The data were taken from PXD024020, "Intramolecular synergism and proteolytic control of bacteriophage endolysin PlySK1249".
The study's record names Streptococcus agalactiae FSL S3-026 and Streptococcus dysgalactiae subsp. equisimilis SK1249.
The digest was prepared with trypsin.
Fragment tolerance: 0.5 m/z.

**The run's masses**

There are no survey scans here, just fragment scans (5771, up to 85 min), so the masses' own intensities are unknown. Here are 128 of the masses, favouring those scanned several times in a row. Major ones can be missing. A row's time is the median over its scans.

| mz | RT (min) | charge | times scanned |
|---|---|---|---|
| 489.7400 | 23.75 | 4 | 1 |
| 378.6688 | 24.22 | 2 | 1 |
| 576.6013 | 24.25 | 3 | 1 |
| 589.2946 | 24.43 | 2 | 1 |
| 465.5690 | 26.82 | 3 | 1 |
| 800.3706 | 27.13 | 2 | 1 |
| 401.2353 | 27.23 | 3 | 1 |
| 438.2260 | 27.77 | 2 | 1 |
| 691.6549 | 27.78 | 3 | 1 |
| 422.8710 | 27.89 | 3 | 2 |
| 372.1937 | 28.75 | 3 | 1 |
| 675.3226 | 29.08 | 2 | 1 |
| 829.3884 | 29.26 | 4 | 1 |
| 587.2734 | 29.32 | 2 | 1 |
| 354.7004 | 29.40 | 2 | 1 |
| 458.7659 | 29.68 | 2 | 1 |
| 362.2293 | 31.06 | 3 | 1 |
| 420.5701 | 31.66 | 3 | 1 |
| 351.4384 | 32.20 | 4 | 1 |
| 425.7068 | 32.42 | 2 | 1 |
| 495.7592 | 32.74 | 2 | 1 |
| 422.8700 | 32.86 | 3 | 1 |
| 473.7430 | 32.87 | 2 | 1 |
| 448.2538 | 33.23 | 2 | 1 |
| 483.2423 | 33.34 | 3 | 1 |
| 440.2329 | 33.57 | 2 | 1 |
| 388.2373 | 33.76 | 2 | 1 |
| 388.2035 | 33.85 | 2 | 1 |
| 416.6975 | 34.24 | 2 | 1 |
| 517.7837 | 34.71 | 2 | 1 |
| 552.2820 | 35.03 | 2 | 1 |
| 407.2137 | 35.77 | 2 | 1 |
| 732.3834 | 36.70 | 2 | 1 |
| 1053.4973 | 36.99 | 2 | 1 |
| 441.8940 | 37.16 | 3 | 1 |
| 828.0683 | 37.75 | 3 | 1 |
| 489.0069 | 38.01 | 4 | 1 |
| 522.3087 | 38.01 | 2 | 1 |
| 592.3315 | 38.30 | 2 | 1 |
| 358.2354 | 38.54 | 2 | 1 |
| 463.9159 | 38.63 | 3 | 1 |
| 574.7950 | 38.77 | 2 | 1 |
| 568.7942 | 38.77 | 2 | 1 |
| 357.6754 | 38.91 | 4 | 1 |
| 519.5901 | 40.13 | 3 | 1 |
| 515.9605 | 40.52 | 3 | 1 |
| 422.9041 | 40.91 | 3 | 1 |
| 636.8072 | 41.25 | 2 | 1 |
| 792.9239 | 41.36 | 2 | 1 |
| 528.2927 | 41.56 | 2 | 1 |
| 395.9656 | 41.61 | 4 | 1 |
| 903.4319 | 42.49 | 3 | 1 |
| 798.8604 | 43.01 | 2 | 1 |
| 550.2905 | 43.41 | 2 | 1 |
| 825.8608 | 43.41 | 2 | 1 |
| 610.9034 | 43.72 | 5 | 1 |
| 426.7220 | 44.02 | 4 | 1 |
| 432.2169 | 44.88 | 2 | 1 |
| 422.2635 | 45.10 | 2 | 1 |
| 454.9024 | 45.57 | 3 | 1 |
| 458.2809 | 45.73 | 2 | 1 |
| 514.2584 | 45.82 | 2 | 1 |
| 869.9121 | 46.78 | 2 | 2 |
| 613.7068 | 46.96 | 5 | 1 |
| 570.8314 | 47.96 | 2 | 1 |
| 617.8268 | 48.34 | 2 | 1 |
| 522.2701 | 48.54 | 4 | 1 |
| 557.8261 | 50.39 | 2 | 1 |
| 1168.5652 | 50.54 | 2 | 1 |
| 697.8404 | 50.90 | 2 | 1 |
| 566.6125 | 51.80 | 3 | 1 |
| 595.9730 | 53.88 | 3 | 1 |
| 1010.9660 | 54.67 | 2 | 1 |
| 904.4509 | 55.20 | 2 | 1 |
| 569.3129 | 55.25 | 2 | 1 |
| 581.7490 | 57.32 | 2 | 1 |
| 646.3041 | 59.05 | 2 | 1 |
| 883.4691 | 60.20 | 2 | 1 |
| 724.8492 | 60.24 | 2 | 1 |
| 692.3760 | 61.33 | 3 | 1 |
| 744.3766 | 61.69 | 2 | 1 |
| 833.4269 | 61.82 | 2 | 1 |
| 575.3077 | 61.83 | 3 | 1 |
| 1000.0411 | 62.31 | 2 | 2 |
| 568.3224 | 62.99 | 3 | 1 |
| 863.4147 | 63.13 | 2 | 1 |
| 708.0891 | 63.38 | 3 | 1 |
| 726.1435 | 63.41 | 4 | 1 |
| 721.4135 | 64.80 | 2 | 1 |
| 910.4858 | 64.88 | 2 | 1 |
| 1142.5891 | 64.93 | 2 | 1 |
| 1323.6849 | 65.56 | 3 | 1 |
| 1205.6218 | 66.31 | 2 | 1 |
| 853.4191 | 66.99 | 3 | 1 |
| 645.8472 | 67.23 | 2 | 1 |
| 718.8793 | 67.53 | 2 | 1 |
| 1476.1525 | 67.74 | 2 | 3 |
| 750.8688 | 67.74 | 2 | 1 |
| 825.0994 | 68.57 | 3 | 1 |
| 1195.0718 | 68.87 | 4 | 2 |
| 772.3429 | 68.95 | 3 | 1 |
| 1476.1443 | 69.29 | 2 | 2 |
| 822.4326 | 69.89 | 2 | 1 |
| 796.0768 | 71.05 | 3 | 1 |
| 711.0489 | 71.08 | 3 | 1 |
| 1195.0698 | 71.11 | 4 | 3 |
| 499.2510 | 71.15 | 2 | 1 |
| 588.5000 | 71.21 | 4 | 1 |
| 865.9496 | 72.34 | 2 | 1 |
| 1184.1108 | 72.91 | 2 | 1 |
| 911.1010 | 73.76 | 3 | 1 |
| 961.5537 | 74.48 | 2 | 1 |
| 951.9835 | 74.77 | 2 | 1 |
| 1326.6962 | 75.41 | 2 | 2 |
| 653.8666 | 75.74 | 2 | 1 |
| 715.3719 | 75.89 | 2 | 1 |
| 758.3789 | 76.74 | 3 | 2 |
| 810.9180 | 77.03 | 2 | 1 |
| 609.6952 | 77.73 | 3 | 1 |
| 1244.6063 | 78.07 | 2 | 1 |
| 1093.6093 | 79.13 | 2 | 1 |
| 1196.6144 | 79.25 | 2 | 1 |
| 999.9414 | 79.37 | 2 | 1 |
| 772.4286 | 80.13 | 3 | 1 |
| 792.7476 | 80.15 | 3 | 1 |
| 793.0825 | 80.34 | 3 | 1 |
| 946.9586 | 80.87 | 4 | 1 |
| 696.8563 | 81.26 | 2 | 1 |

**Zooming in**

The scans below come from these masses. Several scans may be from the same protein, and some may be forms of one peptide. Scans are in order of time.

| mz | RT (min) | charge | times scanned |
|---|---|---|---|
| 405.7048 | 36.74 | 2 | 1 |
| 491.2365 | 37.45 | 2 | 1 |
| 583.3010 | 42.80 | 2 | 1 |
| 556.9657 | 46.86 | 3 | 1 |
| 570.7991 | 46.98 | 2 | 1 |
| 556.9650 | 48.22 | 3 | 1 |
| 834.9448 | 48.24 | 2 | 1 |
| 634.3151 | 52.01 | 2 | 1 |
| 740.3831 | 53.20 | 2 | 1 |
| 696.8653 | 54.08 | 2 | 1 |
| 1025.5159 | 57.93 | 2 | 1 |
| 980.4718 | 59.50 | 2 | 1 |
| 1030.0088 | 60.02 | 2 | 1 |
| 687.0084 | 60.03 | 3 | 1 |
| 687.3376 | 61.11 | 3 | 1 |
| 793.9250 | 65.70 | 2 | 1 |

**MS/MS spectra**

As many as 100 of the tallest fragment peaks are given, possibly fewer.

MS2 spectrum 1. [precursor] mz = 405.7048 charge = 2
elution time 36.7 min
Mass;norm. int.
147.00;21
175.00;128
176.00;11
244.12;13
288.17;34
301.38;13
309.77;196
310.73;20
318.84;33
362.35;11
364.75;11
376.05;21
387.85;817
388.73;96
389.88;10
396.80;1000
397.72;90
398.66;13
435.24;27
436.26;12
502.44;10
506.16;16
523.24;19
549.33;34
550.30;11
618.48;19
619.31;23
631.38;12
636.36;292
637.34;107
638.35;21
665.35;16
Rank 1: SSSNFLR
Chance of being right: 90%
Protein: ABC transporter substrate-binding protein (WA04_08645, A0A837KYM0)
Matched peaks: 288.17 y2 | 435.24 y3 | 549.33 y4 | 636.36 y5 | 318.84 y5++ | 376.05 b4 | 523.24 b5 | 309.77 y5-H2O++ | 147.00 a2 | 175.00 b2 or y1 | 396.80 precursor-H2O++ | 550.30 y4 M+1 | 637.34 y5 M+1

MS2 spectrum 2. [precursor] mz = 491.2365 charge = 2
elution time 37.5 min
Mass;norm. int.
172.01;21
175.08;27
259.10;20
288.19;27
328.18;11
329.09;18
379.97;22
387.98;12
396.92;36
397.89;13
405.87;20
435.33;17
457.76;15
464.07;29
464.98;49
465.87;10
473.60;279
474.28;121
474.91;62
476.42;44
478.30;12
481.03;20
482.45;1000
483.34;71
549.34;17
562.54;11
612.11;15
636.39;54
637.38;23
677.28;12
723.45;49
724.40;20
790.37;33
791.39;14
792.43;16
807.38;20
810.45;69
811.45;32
Rank 1: GNSSSNFLR
Chance of being right: 90%
Protein: ABC transporter substrate-binding protein (WA04_08645, A0A837KYM0)
Matched peaks: 175.08 y1 | 288.19 y2 | 636.39 y5 | 723.45 y6 | 810.45 y7 | 172.01 b2 | 807.38 b8 | 790.37 b8-NH3 | 482.45 precursor-H2O++ | 637.38 y5 M+1 | 724.40 y6 M+1 | 791.39 b8-NH3 M+1 | 811.45 y7 M+1

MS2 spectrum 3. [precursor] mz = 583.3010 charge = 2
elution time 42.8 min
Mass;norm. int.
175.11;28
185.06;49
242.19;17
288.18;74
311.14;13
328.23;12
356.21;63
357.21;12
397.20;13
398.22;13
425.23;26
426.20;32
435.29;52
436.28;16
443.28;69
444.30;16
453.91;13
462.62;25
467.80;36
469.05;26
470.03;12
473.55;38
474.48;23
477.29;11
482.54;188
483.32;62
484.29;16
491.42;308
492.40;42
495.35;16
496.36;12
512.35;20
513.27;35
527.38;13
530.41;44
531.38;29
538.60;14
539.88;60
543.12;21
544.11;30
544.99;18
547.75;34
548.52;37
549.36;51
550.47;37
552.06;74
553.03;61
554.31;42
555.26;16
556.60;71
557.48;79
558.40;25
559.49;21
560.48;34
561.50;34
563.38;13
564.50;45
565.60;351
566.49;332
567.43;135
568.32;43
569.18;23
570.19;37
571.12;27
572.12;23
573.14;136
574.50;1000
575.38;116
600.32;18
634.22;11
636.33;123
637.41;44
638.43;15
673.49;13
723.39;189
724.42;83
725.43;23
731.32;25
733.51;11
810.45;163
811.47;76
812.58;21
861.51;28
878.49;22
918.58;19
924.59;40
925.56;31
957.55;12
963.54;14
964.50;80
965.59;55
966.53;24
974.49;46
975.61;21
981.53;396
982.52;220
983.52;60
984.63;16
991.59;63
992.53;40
Compared with scan 2, this peptide measures about 184.13 Da heavier. Shared peaks include scan 2's y1, y2, y5, y6 and y7. Shifted by that mass: scan 2's b2 to 356.21 (b4 here), b8 to 991.59 (b10 here).
Rank 1: AIGNSSSNFLR
Chance of being right: 99%
Protein: ABC transporter substrate-binding protein (WA04_08645, A0A837KYM0)
Matched peaks: 175.11 y1 | 288.18 y2 | 435.29 y3 | 549.36 y4 | 636.33 y5 | 723.39 y6 | 810.45 y7 | 981.53 y9 | 491.42 y9++ | 185.06 b2 | 356.21 b4 | 443.28 b5 | 530.41 b6 | 731.32 b8 | 878.49 b9 | 991.59 b10 | 964.50 y9-NH3 | 482.54 y9-H2O++ | 425.23 b5-H2O | 426.20 b5-NH3 | 512.35 b6-H2O | 513.27 b6-NH3 | 974.49 b10-NH3 | 574.50 precursor-H2O++ | 357.21 b4 M+1 | 436.28 y3 M+1 | 444.30 b5 M+1 | 637.41 y5 M+1 | 724.42 y6 M+1 | 811.47 y7 M+1 | 965.59 y9-NH3 M+1 | 975.61 b10-NH3 M+1 | 982.52 y9 M+1 | 992.53 b10 M+1

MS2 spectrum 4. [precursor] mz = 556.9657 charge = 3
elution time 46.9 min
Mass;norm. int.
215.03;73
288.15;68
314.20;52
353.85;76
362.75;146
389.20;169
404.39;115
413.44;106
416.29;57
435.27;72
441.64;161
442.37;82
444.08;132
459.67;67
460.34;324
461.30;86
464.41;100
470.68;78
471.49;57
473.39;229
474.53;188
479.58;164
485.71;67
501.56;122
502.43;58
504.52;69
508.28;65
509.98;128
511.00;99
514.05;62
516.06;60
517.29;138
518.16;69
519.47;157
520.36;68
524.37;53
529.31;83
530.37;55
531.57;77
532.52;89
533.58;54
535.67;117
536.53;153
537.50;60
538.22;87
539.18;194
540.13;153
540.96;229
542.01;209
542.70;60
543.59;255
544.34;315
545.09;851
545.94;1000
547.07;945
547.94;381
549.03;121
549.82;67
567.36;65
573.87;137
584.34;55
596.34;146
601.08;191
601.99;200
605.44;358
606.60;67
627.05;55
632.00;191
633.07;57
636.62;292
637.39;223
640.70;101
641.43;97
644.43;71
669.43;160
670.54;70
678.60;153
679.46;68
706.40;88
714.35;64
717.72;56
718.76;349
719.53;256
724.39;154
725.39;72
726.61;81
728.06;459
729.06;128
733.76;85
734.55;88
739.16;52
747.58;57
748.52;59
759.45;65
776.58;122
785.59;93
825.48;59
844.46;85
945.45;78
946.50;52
Rank 1: VDVSKDSLTYTATLR
Chance of being right: 99%
Protein: ABC transporter substrate-binding protein (WA04_08645, A0A837KYM0)
Matched peaks: 288.15 y2 | 389.20 y3 | 460.34 y4 | 724.39 y6 | 825.48 y7 | 413.44 y7++ | 678.60 y12++ | 728.06 y13++ | 785.59 y14++ | 215.03 b2 | 314.20 b3 | 529.31 b5 | 644.43 b6 | 844.46 b8 | 945.45 b9 | 473.39 b9++ | 605.44 b11++ | 544.34 y5-NH3 | 706.40 y6-H2O | 545.94 b10-H2O++ | 461.30 y4 M+1 | 725.39 y6 M+1 | 946.50 b9 M+1

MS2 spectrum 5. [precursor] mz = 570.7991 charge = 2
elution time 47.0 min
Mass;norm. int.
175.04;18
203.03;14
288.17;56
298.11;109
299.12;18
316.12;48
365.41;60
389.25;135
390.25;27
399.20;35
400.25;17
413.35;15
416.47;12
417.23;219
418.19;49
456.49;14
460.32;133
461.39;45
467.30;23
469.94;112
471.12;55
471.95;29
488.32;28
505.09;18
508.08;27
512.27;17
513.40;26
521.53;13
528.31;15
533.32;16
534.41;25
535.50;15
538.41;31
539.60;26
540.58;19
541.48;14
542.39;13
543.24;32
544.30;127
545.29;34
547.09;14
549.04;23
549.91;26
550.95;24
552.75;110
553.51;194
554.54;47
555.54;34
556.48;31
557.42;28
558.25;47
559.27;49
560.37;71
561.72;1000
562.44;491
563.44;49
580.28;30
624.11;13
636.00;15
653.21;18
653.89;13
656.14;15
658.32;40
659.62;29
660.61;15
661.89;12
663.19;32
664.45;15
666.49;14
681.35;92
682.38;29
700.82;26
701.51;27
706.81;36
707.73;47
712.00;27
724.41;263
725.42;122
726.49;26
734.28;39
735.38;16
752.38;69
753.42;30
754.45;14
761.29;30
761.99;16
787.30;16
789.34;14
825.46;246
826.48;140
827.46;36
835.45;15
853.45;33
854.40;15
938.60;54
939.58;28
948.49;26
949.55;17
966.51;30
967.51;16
Against scan 4, the neutral mass is about 528.29 Da lighter. Recurring here: scan 4's y3, y4, y6 and y7. Moved by the same mass: that scan's b8 to 316.12 (b3 here), b9 to 417.23 (b4 here).
Rank 1: DSLTYTATLR
Chance of being right: 99%
Protein: ABC transporter substrate-binding protein (WA04_08645, A0A837KYM0)
Matched peaks: 389.25 y3 | 460.32 y4 | 724.41 y6 | 825.46 y7 | 938.60 y8 | 469.94 y8++ | 316.12 b3 | 417.23 b4 | 580.28 b5 | 681.35 b6 | 752.38 b7 | 853.45 b8 | 966.51 b9 | 544.30 y5-NH3 | 298.11 b3-H2O | 399.20 b4-H2O | 734.28 b7-H2O | 948.49 b9-H2O | 561.72 precursor-H2O++ | 390.25 y3 M+1 | 418.19 b4 M+1 | 461.39 y4 M+1 | 545.29 y5-NH3 M+1 | 682.38 b6 M+1 | 725.42 y6 M+1 | 735.38 b7-H2O M+1 | 753.42 b7 M+1 | 826.48 y7 M+1 | 854.40 b8 M+1 | 939.58 y8 M+1 | 949.55 b9-H2O M+1 | 967.51 b9 M+1

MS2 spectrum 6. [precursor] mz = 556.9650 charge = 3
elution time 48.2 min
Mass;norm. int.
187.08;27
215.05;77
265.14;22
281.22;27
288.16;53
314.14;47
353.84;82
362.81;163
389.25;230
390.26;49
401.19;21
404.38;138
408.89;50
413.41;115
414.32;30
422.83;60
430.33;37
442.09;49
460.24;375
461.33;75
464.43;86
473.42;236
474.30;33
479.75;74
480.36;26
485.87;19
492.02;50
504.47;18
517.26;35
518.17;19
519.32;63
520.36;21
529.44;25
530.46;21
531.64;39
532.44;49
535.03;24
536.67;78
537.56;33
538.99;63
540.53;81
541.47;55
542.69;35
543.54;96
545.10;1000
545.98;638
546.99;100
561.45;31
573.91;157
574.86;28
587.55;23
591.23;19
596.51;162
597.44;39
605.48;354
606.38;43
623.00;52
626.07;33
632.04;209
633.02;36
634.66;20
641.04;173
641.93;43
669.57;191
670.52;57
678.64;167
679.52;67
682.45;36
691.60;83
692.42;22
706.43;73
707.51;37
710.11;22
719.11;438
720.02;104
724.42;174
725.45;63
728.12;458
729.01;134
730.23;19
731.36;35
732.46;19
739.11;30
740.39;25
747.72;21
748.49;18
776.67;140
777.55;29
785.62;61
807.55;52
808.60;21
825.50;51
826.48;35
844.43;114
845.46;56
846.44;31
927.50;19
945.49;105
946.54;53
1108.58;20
The same precursor as scan 4. The peaks in common include scan 4's y2, y3, y4, y6, y7, y7++, y12++ and y13++.
Rank 1: VDVSKDSLTYTATLR
Chance of being right: 99%
Protein: ABC transporter substrate-binding protein (WA04_08645, A0A837KYM0)
Matched peaks: 288.16 y2 | 389.25 y3 | 460.24 y4 | 724.42 y6 | 362.81 y6++ | 825.50 y7 | 413.41 y7++ | 678.64 y12++ | 728.12 y13++ | 215.05 b2 | 314.14 b3 | 401.19 b4 | 529.44 b5 | 731.36 b7 | 844.43 b8 | 945.49 b9 | 473.42 b9++ | 1108.58 b10 | 605.48 b11++ | 641.04 b12++ | 691.60 b13++ | 706.43 y6-H2O | 404.38 y7-H2O++ | 669.57 y12-H2O++ | 719.11 y13-H2O++ | 464.43 b9-H2O++ | 596.51 b11-H2O++ | 632.04 b12-H2O++ | 187.08 a2 | 390.26 y3 M+1 | 461.33 y4 M+1 | 707.51 y6-H2O M+1 | 725.45 y6 M+1 | 732.46 b7 M+1 | 845.46 b8 M+1 | 946.54 b9 M+1

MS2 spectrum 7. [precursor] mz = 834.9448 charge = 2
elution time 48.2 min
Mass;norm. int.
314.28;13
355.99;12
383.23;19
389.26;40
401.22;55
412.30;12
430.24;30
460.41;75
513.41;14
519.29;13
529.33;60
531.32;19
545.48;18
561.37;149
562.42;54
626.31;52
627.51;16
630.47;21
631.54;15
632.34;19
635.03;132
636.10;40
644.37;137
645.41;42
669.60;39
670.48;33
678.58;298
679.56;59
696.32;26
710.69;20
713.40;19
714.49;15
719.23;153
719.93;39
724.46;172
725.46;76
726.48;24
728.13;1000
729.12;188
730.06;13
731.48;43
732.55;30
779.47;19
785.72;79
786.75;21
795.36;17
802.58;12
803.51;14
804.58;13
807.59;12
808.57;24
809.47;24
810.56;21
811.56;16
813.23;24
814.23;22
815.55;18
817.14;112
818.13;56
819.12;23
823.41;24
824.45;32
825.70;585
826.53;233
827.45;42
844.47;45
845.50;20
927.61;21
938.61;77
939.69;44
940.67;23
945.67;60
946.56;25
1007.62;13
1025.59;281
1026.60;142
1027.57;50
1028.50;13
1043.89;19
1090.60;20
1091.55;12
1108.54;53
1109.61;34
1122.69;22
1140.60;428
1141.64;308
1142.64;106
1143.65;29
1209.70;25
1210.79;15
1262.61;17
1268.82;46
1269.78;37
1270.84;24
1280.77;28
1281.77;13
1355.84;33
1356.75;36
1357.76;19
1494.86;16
Same neutral mass as scan 4, in a different charge state. The peaks in common include that scan's b6, b8, b9, y3, y4, y6, y12++ and y13++.
Rank 1: VDVSKDSLTYTATLR
Chance of being right: 99%
Protein: ABC transporter substrate-binding protein (WA04_08645, A0A837KYM0)
Matched peaks: 389.26 y3 | 460.41 y4 | 561.37 y5 | 724.46 y6 | 938.61 y8 | 1025.59 y9 | 1140.60 y10 | 1268.82 y11 | 635.03 y11++ | 1355.84 y12 | 678.58 y12++ | 728.13 y13++ | 401.22 b4 | 529.33 b5 | 644.37 b6 | 731.48 b7 | 844.47 b8 | 945.67 b9 | 1108.54 b10 | 1209.70 b11 | 1280.77 b12 | 1494.86 b14 | 1122.69 y10-H2O | 719.23 y13-H2O++ | 626.31 b6-H2O | 927.61 b9-H2O | 562.42 y5 M+1 | 645.41 b6 M+1 | 725.46 y6 M+1 | 845.50 b8 M+1 | 939.69 y8 M+1 | 946.56 b9 M+1 | 1026.60 y9 M+1 | 1109.61 b10 M+1 | 1141.64 y10 M+1 | 1210.79 b11 M+1 | 1269.78 y11 M+1 | 1281.77 b12 M+1

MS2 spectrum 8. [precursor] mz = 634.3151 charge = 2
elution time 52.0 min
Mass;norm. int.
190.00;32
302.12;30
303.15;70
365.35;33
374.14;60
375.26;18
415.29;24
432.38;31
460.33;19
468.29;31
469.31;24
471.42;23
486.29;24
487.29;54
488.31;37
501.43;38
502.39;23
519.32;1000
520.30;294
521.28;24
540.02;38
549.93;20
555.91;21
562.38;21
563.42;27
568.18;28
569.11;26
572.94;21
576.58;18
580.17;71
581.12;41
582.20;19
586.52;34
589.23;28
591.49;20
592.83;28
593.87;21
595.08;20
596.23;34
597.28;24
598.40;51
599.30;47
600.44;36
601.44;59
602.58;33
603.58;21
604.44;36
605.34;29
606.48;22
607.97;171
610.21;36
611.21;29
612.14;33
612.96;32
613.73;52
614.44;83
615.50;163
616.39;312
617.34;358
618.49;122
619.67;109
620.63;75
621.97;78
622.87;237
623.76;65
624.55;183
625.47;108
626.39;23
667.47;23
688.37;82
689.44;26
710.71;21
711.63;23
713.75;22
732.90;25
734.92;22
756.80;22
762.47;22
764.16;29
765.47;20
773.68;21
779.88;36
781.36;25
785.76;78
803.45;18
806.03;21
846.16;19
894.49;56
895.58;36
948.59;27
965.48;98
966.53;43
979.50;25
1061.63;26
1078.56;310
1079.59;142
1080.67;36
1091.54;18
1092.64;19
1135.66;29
Rank 1: VTDTYSNLAIGN
Chance of being right: 90%
Protein: ABC transporter substrate-binding protein (WA04_08645, A0A837KYM0)
Matched peaks: 190.00 y2 | 303.15 y3 | 374.14 y4 | 487.29 y5 | 688.37 y7 | 580.17 b5 | 781.36 b7 | 894.49 b8 | 965.48 b9 | 1078.56 b10 | 1135.66 b11 | 375.26 y4 M+1 | 689.44 y7 M+1 | 895.58 b8 M+1 | 966.53 b9 M+1 | 1079.59 b10 M+1

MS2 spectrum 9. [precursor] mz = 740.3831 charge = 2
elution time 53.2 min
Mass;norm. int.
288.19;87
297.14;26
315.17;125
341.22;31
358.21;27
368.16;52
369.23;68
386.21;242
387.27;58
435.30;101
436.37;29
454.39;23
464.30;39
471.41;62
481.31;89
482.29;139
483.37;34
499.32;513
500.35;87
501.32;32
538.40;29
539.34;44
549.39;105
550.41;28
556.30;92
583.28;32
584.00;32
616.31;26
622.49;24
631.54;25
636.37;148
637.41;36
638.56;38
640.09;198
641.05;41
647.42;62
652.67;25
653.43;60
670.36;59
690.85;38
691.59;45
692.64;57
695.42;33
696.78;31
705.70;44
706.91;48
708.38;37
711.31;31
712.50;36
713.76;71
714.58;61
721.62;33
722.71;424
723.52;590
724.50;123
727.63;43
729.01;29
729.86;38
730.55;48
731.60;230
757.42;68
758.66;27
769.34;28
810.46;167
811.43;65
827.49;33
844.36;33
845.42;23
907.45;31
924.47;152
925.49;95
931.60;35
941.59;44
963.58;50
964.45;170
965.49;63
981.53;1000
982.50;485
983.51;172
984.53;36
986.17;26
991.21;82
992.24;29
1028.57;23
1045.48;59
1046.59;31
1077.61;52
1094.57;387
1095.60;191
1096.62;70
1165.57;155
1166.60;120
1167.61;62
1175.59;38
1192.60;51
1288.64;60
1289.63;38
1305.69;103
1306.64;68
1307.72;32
Against scan 3, this peptide measures about 314.16 Da heavier. The peaks in common include that scan's y2, y3, y4, y5, y6, y7 and y9. Moved by the same mass: scan 3's b2 to 499.32 (b5 here), b4 to 670.36 (b7 here), b5 to 757.42 (b8 here), b6 to 844.36 (b9 here), b8 to 1045.48 (b11 here).
Rank 1: SNLAIGNSSSNFLR
Chance of being right: 99%
Protein: ABC transporter substrate-binding protein (WA04_08645, A0A837KYM0)
Matched peaks: 288.19 y2 | 435.30 y3 | 549.39 y4 | 636.37 y5 | 723.52 y6 | 810.46 y7 | 924.47 y8 | 981.53 y9 | 1094.57 y10 | 1165.57 y11 | 640.09 y12++ | 315.17 b3 | 386.21 b4 | 499.32 b5 | 556.30 b6 | 670.36 b7 | 757.42 b8 | 844.36 b9 | 931.60 b10 | 1045.48 b11 | 1192.60 b12 | 1305.69 b13 | 907.45 y8-NH3 | 963.58 y9-H2O | 964.45 y9-NH3 | 297.14 b3-H2O | 368.16 b4-H2O | 369.23 b4-NH3 | 481.31 b5-H2O | 482.29 b5-NH3 | 538.40 b6-H2O | 539.34 b6-NH3 | 653.43 b7-NH3 | 827.49 b9-NH3 | 1028.57 b11-NH3 | 1175.59 b12-NH3 | 1288.64 b13-NH3 | 358.21 a4 | 471.41 a5 | 731.60 precursor-H2O++ | 387.27 b4 M+1 | 436.37 y3 M+1 | 483.37 b5-NH3 M+1 | 500.35 b5 M+1 | 550.41 y4 M+1 | 637.41 y5 M+1 | 724.50 y6 M+1 | 811.43 y7 M+1 | 845.42 b9 M+1 | 925.49 y8 M+1 | 965.49 y9-NH3 M+1 | 982.50 y9 M+1 | 1046.59 b11 M+1 | 1095.60 y10 M+1 | 1166.60 y11 M+1 | 1289.63 b13-NH3 M+1 | 1306.64 b13 M+1

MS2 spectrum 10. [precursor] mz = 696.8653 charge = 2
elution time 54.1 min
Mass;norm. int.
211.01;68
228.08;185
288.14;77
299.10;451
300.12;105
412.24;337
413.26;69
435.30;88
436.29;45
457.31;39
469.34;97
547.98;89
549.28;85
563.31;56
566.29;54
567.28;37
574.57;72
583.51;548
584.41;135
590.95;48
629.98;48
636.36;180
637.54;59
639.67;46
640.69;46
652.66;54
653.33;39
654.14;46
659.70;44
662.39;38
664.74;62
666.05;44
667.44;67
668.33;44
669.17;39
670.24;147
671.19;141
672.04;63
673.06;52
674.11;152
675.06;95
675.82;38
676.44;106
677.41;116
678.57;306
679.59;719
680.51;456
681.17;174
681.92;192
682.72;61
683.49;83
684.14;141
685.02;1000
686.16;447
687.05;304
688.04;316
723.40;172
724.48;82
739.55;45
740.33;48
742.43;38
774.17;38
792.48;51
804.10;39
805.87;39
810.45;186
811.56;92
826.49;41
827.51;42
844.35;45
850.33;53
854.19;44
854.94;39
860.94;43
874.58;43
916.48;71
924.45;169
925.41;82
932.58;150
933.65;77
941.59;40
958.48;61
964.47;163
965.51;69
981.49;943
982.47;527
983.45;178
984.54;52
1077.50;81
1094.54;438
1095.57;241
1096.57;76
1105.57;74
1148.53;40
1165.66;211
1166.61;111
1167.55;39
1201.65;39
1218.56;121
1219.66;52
Compared with scan 9, this peptide measures about 87.04 Da lighter. The peaks in common include that scan's y4, y5, y6, y7, y8, y9, y10 and y11. Shifted by that mass: scan 9's b3 to 228.08 (b2 here), b4 to 299.10 (b3 here), b5 to 412.24 (b4 here), b6 to 469.34 (b5 here), b8 to 670.24 (b7 here).
Rank 1: NLAIGNSSSNFLR
Chance of being right: 99%
Protein: ABC transporter substrate-binding protein (WA04_08645, A0A837KYM0)
Matched peaks: 288.14 y2 | 435.30 y3 | 549.28 y4 | 636.36 y5 | 723.40 y6 | 810.45 y7 | 924.45 y8 | 981.49 y9 | 1094.54 y10 | 547.98 y10++ | 1165.66 y11 | 583.51 y11++ | 228.08 b2 | 299.10 b3 | 412.24 b4 | 469.34 b5 | 670.24 b7 | 844.35 b9 | 958.48 b10 | 1105.57 b11 | 1218.56 b12 | 792.48 y7-H2O | 964.47 y9-NH3 | 566.29 b6-NH3 | 653.33 b7-NH3 | 740.33 b8-NH3 | 826.49 b9-H2O | 1201.65 b12-NH3 | 1077.50 y10-NH3 or a11 | 688.04 precursor-H2O++ | 413.26 b4 M+1 | 637.54 y5 M+1 | 724.48 y6 M+1 | 811.56 y7 M+1 | 925.41 y8 M+1 | 965.51 y9-NH3 M+1 | 982.47 y9 M+1 | 1095.57 y10 M+1 | 1166.61 y11 M+1 | 1219.66 b12 M+1

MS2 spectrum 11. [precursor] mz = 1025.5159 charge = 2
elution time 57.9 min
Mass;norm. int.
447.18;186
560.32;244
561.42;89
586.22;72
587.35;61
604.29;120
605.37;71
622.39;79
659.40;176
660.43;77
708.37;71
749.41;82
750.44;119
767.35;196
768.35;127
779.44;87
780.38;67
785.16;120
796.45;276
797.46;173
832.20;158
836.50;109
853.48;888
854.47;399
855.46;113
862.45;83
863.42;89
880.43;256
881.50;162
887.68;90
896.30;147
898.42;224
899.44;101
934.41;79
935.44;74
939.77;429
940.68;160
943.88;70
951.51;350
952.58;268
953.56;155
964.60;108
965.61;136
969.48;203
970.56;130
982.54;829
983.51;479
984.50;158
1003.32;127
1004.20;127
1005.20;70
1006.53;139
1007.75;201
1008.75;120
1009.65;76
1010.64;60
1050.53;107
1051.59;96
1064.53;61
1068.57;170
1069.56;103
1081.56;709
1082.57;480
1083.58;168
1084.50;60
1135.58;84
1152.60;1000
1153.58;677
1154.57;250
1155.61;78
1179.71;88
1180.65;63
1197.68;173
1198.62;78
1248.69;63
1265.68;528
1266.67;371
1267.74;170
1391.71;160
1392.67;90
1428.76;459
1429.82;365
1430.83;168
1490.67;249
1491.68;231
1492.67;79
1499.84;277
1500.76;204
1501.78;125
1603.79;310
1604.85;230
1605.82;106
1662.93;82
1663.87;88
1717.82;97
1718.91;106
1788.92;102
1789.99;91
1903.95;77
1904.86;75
Rank 1: TASQYAYLAVEGHVLNADK
Chance of being right: 99%
Protein: ABC transporter substrate-binding protein (WA04_08645, A0A837KYM0)
Matched peaks: 447.18 y4 | 560.32 y5 | 659.40 y6 | 796.45 y7 | 853.48 y8 | 982.54 y9 | 1081.56 y10 | 1152.60 y11 | 1265.68 y12 | 1428.76 y13 | 1499.84 y14 | 750.44 y14++ | 1662.93 y15 | 832.20 y15++ | 939.77 y17++ | 622.39 b6 | 898.42 b8 | 969.48 b9 | 1068.57 b10 | 1197.68 b11 | 1391.71 b13 | 1490.67 b14 | 1603.79 b15 | 1717.82 b16 | 1788.92 b17 | 1903.95 b18 | 779.44 y7-NH3 | 836.50 y8-NH3 | 1064.53 y10-NH3 | 1135.58 y11-NH3 | 1248.69 y12-NH3 | 604.29 b6-H2O | 767.35 b7-H2O | 880.43 b8-H2O | 951.51 b9-H2O | 1050.53 b10-H2O | 561.42 y5 M+1 | 660.43 y6 M+1 | 797.46 y7 M+1 | 854.47 y8 M+1 | 899.44 b8 M+1 | 952.58 b9-H2O M+1 | 970.56 b9 M+1 | 983.51 y9 M+1 | 1069.56 b10 M+1 | 1082.57 y10 M+1 | 1153.58 y11 M+1 | 1198.62 b11 M+1 | 1266.67 y12 M+1 | 1392.67 b13 M+1 | 1429.82 y13 M+1 | 1491.68 b14 M+1 | 1500.76 y14 M+1 | 1604.85 b15 M+1 | 1663.87 y15 M+1 | 1718.91 b16 M+1 | 1789.99 b17 M+1 | 1904.86 b18 M+1

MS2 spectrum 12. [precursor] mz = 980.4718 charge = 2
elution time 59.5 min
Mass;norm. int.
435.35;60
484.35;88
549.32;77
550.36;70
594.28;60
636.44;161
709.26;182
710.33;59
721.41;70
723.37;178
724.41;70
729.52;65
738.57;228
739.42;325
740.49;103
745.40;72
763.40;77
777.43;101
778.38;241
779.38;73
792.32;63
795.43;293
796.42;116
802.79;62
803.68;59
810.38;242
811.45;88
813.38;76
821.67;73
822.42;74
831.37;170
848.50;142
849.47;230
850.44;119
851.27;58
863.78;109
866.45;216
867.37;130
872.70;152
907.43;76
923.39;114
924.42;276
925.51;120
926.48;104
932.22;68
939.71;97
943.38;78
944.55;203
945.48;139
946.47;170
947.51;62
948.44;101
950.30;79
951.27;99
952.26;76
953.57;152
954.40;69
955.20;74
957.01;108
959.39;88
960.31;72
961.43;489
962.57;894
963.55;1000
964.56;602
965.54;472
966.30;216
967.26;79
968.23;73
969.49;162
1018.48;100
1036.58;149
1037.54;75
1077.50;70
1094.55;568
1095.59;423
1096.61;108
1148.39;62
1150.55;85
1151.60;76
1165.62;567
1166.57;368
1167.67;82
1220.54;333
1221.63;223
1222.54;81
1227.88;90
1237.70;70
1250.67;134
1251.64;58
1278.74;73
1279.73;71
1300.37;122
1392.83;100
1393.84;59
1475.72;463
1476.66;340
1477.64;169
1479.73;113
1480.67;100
Against scan 9, this peptide measures about 480.18 Da heavier. Recurring here: scan 9's y3, y4, y5, y6, y7, y8, y10 and y11. Moved by the same mass: that scan's b3 to 795.43 (b7 here), b4 to 866.45 (b8 here), b6 to 1036.58 (b10 here), b7 to 1150.55 (b11 here), b8 to 1237.70 (b12 here).
Rank 1: TDTYSNLAIGNSSSNFLR
Chance of being right: 98%
Protein: ABC transporter substrate-binding protein (WA04_08645, A0A837KYM0)
Matched peaks: 435.35 y3 | 549.32 y4 | 636.44 y5 | 723.37 y6 | 810.38 y7 | 924.42 y8 | 1094.55 y10 | 1165.62 y11 | 1278.74 y12 | 1392.83 y13 | 1479.73 y14 | 872.70 y16++ | 795.43 b7 | 866.45 b8 | 1036.58 b10 | 1150.55 b11 | 1237.70 b12 | 792.32 y7-H2O | 907.43 y8-NH3 | 1077.50 y10-NH3 | 777.43 b7-H2O | 778.38 b7-NH3 | 961.43 b9-H2O | 1018.48 b10-H2O | 1220.54 b12-NH3 | 724.41 y6 M+1 | 779.38 b7-NH3 M+1 | 796.42 b7 M+1 | 811.45 y7 M+1 | 867.37 b8 M+1 | 925.51 y8 M+1 | 1037.54 b10 M+1 | 1095.59 y10 M+1 | 1151.60 b11 M+1 | 1166.57 y11 M+1 | 1221.63 b12-NH3 M+1 | 1279.73 y12 M+1 | 1393.84 y13 M+1 | 1480.67 y14 M+1

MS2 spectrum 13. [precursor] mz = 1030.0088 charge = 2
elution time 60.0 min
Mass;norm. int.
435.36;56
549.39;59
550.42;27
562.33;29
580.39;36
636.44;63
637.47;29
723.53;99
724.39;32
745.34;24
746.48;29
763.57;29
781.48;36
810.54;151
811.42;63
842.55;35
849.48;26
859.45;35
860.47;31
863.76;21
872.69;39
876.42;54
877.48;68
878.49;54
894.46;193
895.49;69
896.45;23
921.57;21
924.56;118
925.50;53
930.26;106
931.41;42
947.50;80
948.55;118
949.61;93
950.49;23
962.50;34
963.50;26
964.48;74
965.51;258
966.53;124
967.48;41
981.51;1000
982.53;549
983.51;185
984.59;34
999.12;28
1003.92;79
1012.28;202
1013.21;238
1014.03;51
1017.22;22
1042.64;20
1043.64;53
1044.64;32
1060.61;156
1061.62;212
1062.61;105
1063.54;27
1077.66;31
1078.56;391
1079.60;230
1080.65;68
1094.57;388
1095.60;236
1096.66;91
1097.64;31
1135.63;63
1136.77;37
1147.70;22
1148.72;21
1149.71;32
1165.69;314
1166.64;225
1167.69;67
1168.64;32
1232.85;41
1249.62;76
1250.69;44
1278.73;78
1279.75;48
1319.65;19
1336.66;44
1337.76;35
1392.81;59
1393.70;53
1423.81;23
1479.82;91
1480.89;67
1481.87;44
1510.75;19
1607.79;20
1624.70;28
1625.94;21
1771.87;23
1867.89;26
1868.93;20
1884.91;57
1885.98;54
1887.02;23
Compared with scan 12, this peptide measures about 99.07 Da heavier. The peaks in common include scan 12's y6, y7, y8, y10, y11, y12, y13 and y14. Moved by the same mass: scan 12's b7 to 894.46 (b8 here), b8 to 965.51 (b9 here), b10 to 1135.63 (b11 here), b11 to 1249.62 (b12 here), b12 to 1336.66 (b13 here).
Rank 1: VTDTYSNLAIGNSSSNFLR
Chance of being right: 99%
Protein: ABC transporter substrate-binding protein (WA04_08645, A0A837KYM0)
Matched peaks: 435.36 y3 | 549.39 y4 | 636.44 y5 | 723.53 y6 | 810.54 y7 | 924.56 y8 | 981.51 y9 | 1094.57 y10 | 1165.69 y11 | 1278.73 y12 | 1392.81 y13 | 1479.82 y14 | 930.26 y17++ | 580.39 b5 | 781.48 b7 | 894.46 b8 | 965.51 b9 | 1078.56 b10 | 1135.63 b11 | 1249.62 b12 | 1336.66 b13 | 1423.81 b14 | 1510.75 b15 | 1771.87 b17 | 1884.91 b18 | 964.48 y9-NH3 | 1077.66 y10-NH3 | 1147.70 y11-H2O | 562.33 b5-H2O | 876.42 b8-H2O | 877.48 b8-NH3 | 947.50 b9-H2O | 948.55 b9-NH3 | 1060.61 b10-H2O | 1061.62 b10-NH3 | 1319.65 b13-NH3 | 1607.79 b16-NH3 | 1867.89 b18-NH3 | 550.42 y4 M+1 | 637.47 y5 M+1 | 724.39 y6 M+1 | 811.42 y7 M+1 | 895.49 b8 M+1 | 925.50 y8 M+1 | 966.53 b9 M+1 | 982.53 y9 M+1 | 1062.61 b10-NH3 M+1 | 1079.60 b10 M+1 | 1095.60 y10 M+1 | 1136.77 b11 M+1 | 1166.64 y11 M+1 | 1250.69 b12 M+1 | 1279.75 y12 M+1 | 1337.76 b13 M+1 | 1393.70 y13 M+1 | 1480.89 y14 M+1 | 1868.93 b18-NH3 M+1 | 1885.98 b18 M+1

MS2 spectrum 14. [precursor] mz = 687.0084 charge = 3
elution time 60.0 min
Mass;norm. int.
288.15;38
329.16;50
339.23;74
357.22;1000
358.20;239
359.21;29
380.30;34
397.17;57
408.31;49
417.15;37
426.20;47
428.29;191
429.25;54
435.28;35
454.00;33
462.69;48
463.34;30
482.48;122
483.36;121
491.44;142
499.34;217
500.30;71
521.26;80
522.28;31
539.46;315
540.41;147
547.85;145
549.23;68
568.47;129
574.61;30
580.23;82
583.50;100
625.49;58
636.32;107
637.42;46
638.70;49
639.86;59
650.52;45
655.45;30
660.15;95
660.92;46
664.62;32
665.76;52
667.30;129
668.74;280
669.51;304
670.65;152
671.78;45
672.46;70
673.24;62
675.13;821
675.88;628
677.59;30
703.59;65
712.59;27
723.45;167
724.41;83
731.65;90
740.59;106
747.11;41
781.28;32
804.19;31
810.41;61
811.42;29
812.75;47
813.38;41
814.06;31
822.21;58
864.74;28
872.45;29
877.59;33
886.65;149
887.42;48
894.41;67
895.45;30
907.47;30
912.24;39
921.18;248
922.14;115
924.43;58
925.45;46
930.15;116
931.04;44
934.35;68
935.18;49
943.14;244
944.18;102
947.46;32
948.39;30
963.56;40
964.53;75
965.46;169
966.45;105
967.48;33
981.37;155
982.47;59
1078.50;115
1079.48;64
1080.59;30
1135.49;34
The same neutral mass as scan 13, at another charge and at about the same time. Recurring here: that scan's y3, y4, y5, y6, y7, y8, y9 and y17++.
Rank 1: VTDTYSNLAIGNSSSNFLR
Chance of being right: 99%
Protein: ABC transporter substrate-binding protein (WA04_08645, A0A837KYM0)
Matched peaks: 435.28 y3 | 549.23 y4 | 636.32 y5 | 723.45 y6 | 810.41 y7 | 924.43 y8 | 981.37 y9 | 491.44 y9++ | 547.85 y10++ | 583.50 y11++ | 639.86 y12++ | 740.59 y14++ | 872.45 y16++ | 930.15 y17++ | 417.15 b4 | 580.23 b5 | 667.30 b6 | 781.28 b7 | 894.41 b8 | 965.46 b9 | 1078.50 b10 | 1135.49 b11 | 568.47 b11++ | 668.74 b13++ | 886.65 b17++ | 943.14 b18++ | 907.47 y8-NH3 | 921.18 y17-H2O++ | 947.46 b9-H2O | 637.42 y5 M+1 | 724.41 y6 M+1 | 811.42 y7 M+1 | 895.45 b8 M+1 | 966.45 b9 M+1 | 982.47 y9 M+1 | 1079.48 b10 M+1

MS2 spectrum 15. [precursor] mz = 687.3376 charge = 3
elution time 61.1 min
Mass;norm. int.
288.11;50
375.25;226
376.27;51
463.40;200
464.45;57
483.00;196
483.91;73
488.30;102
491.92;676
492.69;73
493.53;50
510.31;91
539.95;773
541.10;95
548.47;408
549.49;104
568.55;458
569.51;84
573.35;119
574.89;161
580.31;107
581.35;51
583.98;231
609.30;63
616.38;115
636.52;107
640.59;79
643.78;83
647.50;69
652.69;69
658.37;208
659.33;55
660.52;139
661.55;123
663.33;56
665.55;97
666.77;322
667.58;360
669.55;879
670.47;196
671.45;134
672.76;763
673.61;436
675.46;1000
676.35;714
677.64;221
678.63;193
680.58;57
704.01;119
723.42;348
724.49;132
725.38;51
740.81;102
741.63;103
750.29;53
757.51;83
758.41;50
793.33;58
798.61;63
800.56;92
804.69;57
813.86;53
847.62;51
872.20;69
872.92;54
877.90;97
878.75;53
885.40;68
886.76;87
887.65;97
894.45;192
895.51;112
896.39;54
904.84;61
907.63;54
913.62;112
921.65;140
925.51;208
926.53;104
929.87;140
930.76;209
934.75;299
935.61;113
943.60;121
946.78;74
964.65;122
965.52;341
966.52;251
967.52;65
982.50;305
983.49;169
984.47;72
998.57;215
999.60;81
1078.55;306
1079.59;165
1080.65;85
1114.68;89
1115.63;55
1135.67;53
Compared with scan 14, this peptide measures about 0.99 Da heavier. The peaks in common include that scan's b11, b11++, b18++, y5, y6, y9++, y11++ and y16++.
Rank 1: VTDTYSNLAIGN[Deamidated]SSSNFLR
Chance of being right: 90%
Protein: ABC transporter substrate-binding protein (WA04_08645, A0A837KYM0)
Matched peaks: 636.52 y5 | 723.42 y6 | 925.51 y8 | 463.40 y8++ | 982.50 y9 | 491.92 y9++ | 548.47 y10++ | 583.98 y11++ | 640.59 y12++ | 872.92 y16++ | 930.76 y17++ | 580.31 b5 | 894.45 b8 | 965.52 b9 | 1078.55 b10 | 539.95 b10++ | 1135.67 b11 | 568.55 b11++ | 669.55 b13++ | 943.60 b18++ | 660.52 b13-H2O++ | 704.01 b14-H2O++ | 877.90 b17-H2O++ | 581.35 b5 M+1 | 724.49 y6 M+1 | 895.51 b8 M+1 | 926.53 y8 M+1 | 966.52 b9 M+1 | 983.49 y9 M+1 | 1079.59 b10 M+1

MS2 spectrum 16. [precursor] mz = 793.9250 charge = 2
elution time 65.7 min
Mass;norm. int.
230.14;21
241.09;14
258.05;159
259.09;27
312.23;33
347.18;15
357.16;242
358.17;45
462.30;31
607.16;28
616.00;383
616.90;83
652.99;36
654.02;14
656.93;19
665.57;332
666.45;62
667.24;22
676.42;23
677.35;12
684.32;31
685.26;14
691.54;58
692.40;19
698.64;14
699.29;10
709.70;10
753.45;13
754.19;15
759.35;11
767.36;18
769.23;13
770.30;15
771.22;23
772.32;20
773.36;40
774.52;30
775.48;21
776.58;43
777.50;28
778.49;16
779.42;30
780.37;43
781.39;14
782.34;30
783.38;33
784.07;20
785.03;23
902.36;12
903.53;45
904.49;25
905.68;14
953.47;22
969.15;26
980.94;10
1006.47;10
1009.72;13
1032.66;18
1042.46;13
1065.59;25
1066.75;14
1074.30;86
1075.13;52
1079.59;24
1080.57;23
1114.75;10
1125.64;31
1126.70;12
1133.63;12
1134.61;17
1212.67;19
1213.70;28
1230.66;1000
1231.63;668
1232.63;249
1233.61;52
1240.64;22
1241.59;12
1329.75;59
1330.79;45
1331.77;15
Rank 1: WAVPTEINTLDLSK
Chance of being right: 99%
Protein: ABC transporter substrate-binding protein (WA04_08645, A0A837KYM0)
Matched peaks: 462.30 y4 | 676.42 y6 | 903.53 y8 | 1230.66 y11 | 616.00 y11++ | 1329.75 y12 | 665.57 y12++ | 258.05 b2 | 357.16 b3 | 684.32 b6 | 1125.64 b10 | 1240.64 b11 | 773.36 y7-NH3 | 1213.70 y11-NH3 | 779.42 b7-H2O | 230.14 a2 | 785.03 precursor-H2O++ | 358.17 b3 M+1 | 677.35 y6 M+1 | 685.26 b6 M+1 | 904.49 y8 M+1 | 1126.70 b10 M+1 | 1231.63 y11 M+1 | 1241.59 b11 M+1 | 1330.79 y12 M+1

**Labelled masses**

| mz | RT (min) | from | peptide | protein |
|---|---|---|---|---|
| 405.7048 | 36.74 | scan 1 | SSSNFLR | ABC transporter substrate-binding protein (A0A837KYM0) |
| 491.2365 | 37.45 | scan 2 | GNSSSNFLR | ABC transporter substrate-binding protein (A0A837KYM0) |
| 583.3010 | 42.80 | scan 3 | AIGNSSSNFLR | ABC transporter substrate-binding protein (A0A837KYM0) |
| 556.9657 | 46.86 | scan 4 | VDVSKDSLTYTATLR | ABC transporter substrate-binding protein (A0A837KYM0) |
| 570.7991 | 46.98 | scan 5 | DSLTYTATLR | ABC transporter substrate-binding protein (A0A837KYM0) |
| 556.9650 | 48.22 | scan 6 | VDVSKDSLTYTATLR | ABC transporter substrate-binding protein (A0A837KYM0) |
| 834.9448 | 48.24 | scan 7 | VDVSKDSLTYTATLR | ABC transporter substrate-binding protein (A0A837KYM0) |
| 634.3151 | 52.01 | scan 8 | VTDTYSNLAIGN | ABC transporter substrate-binding protein (A0A837KYM0) |
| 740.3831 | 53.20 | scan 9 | SNLAIGNSSSNFLR | ABC transporter substrate-binding protein (A0A837KYM0) |
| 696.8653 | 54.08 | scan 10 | NLAIGNSSSNFLR | ABC transporter substrate-binding protein (A0A837KYM0) |
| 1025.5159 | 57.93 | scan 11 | TASQYAYLAVEGHVLNADK | ABC transporter substrate-binding protein (A0A837KYM0) |
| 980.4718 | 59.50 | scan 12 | TDTYSNLAIGNSSSNFLR | ABC transporter substrate-binding protein (A0A837KYM0) |
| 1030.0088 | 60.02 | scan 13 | VTDTYSNLAIGNSSSNFLR | ABC transporter substrate-binding protein (A0A837KYM0) |
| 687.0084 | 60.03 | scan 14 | VTDTYSNLAIGNSSSNFLR | ABC transporter substrate-binding protein (A0A837KYM0) |
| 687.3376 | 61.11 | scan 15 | VTDTYSNLAIGN[Deamidated]SSSNFLR | ABC transporter substrate-binding protein (A0A837KYM0) |
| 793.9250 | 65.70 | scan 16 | WAVPTEINTLDLSK | ABC transporter substrate-binding protein (A0A837KYM0) |

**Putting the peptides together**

- Scans 1, 2, 3, 4, 5, 6, 7, 8, 9, 10, 11, 12, 13, 14, 15 and 16: 12 peptides of ABC transporter substrate-binding protein (WA04_08645, A0A837KYM0). These scans cover residues 42-74, 89-103 and 131-149 of its 551 residues.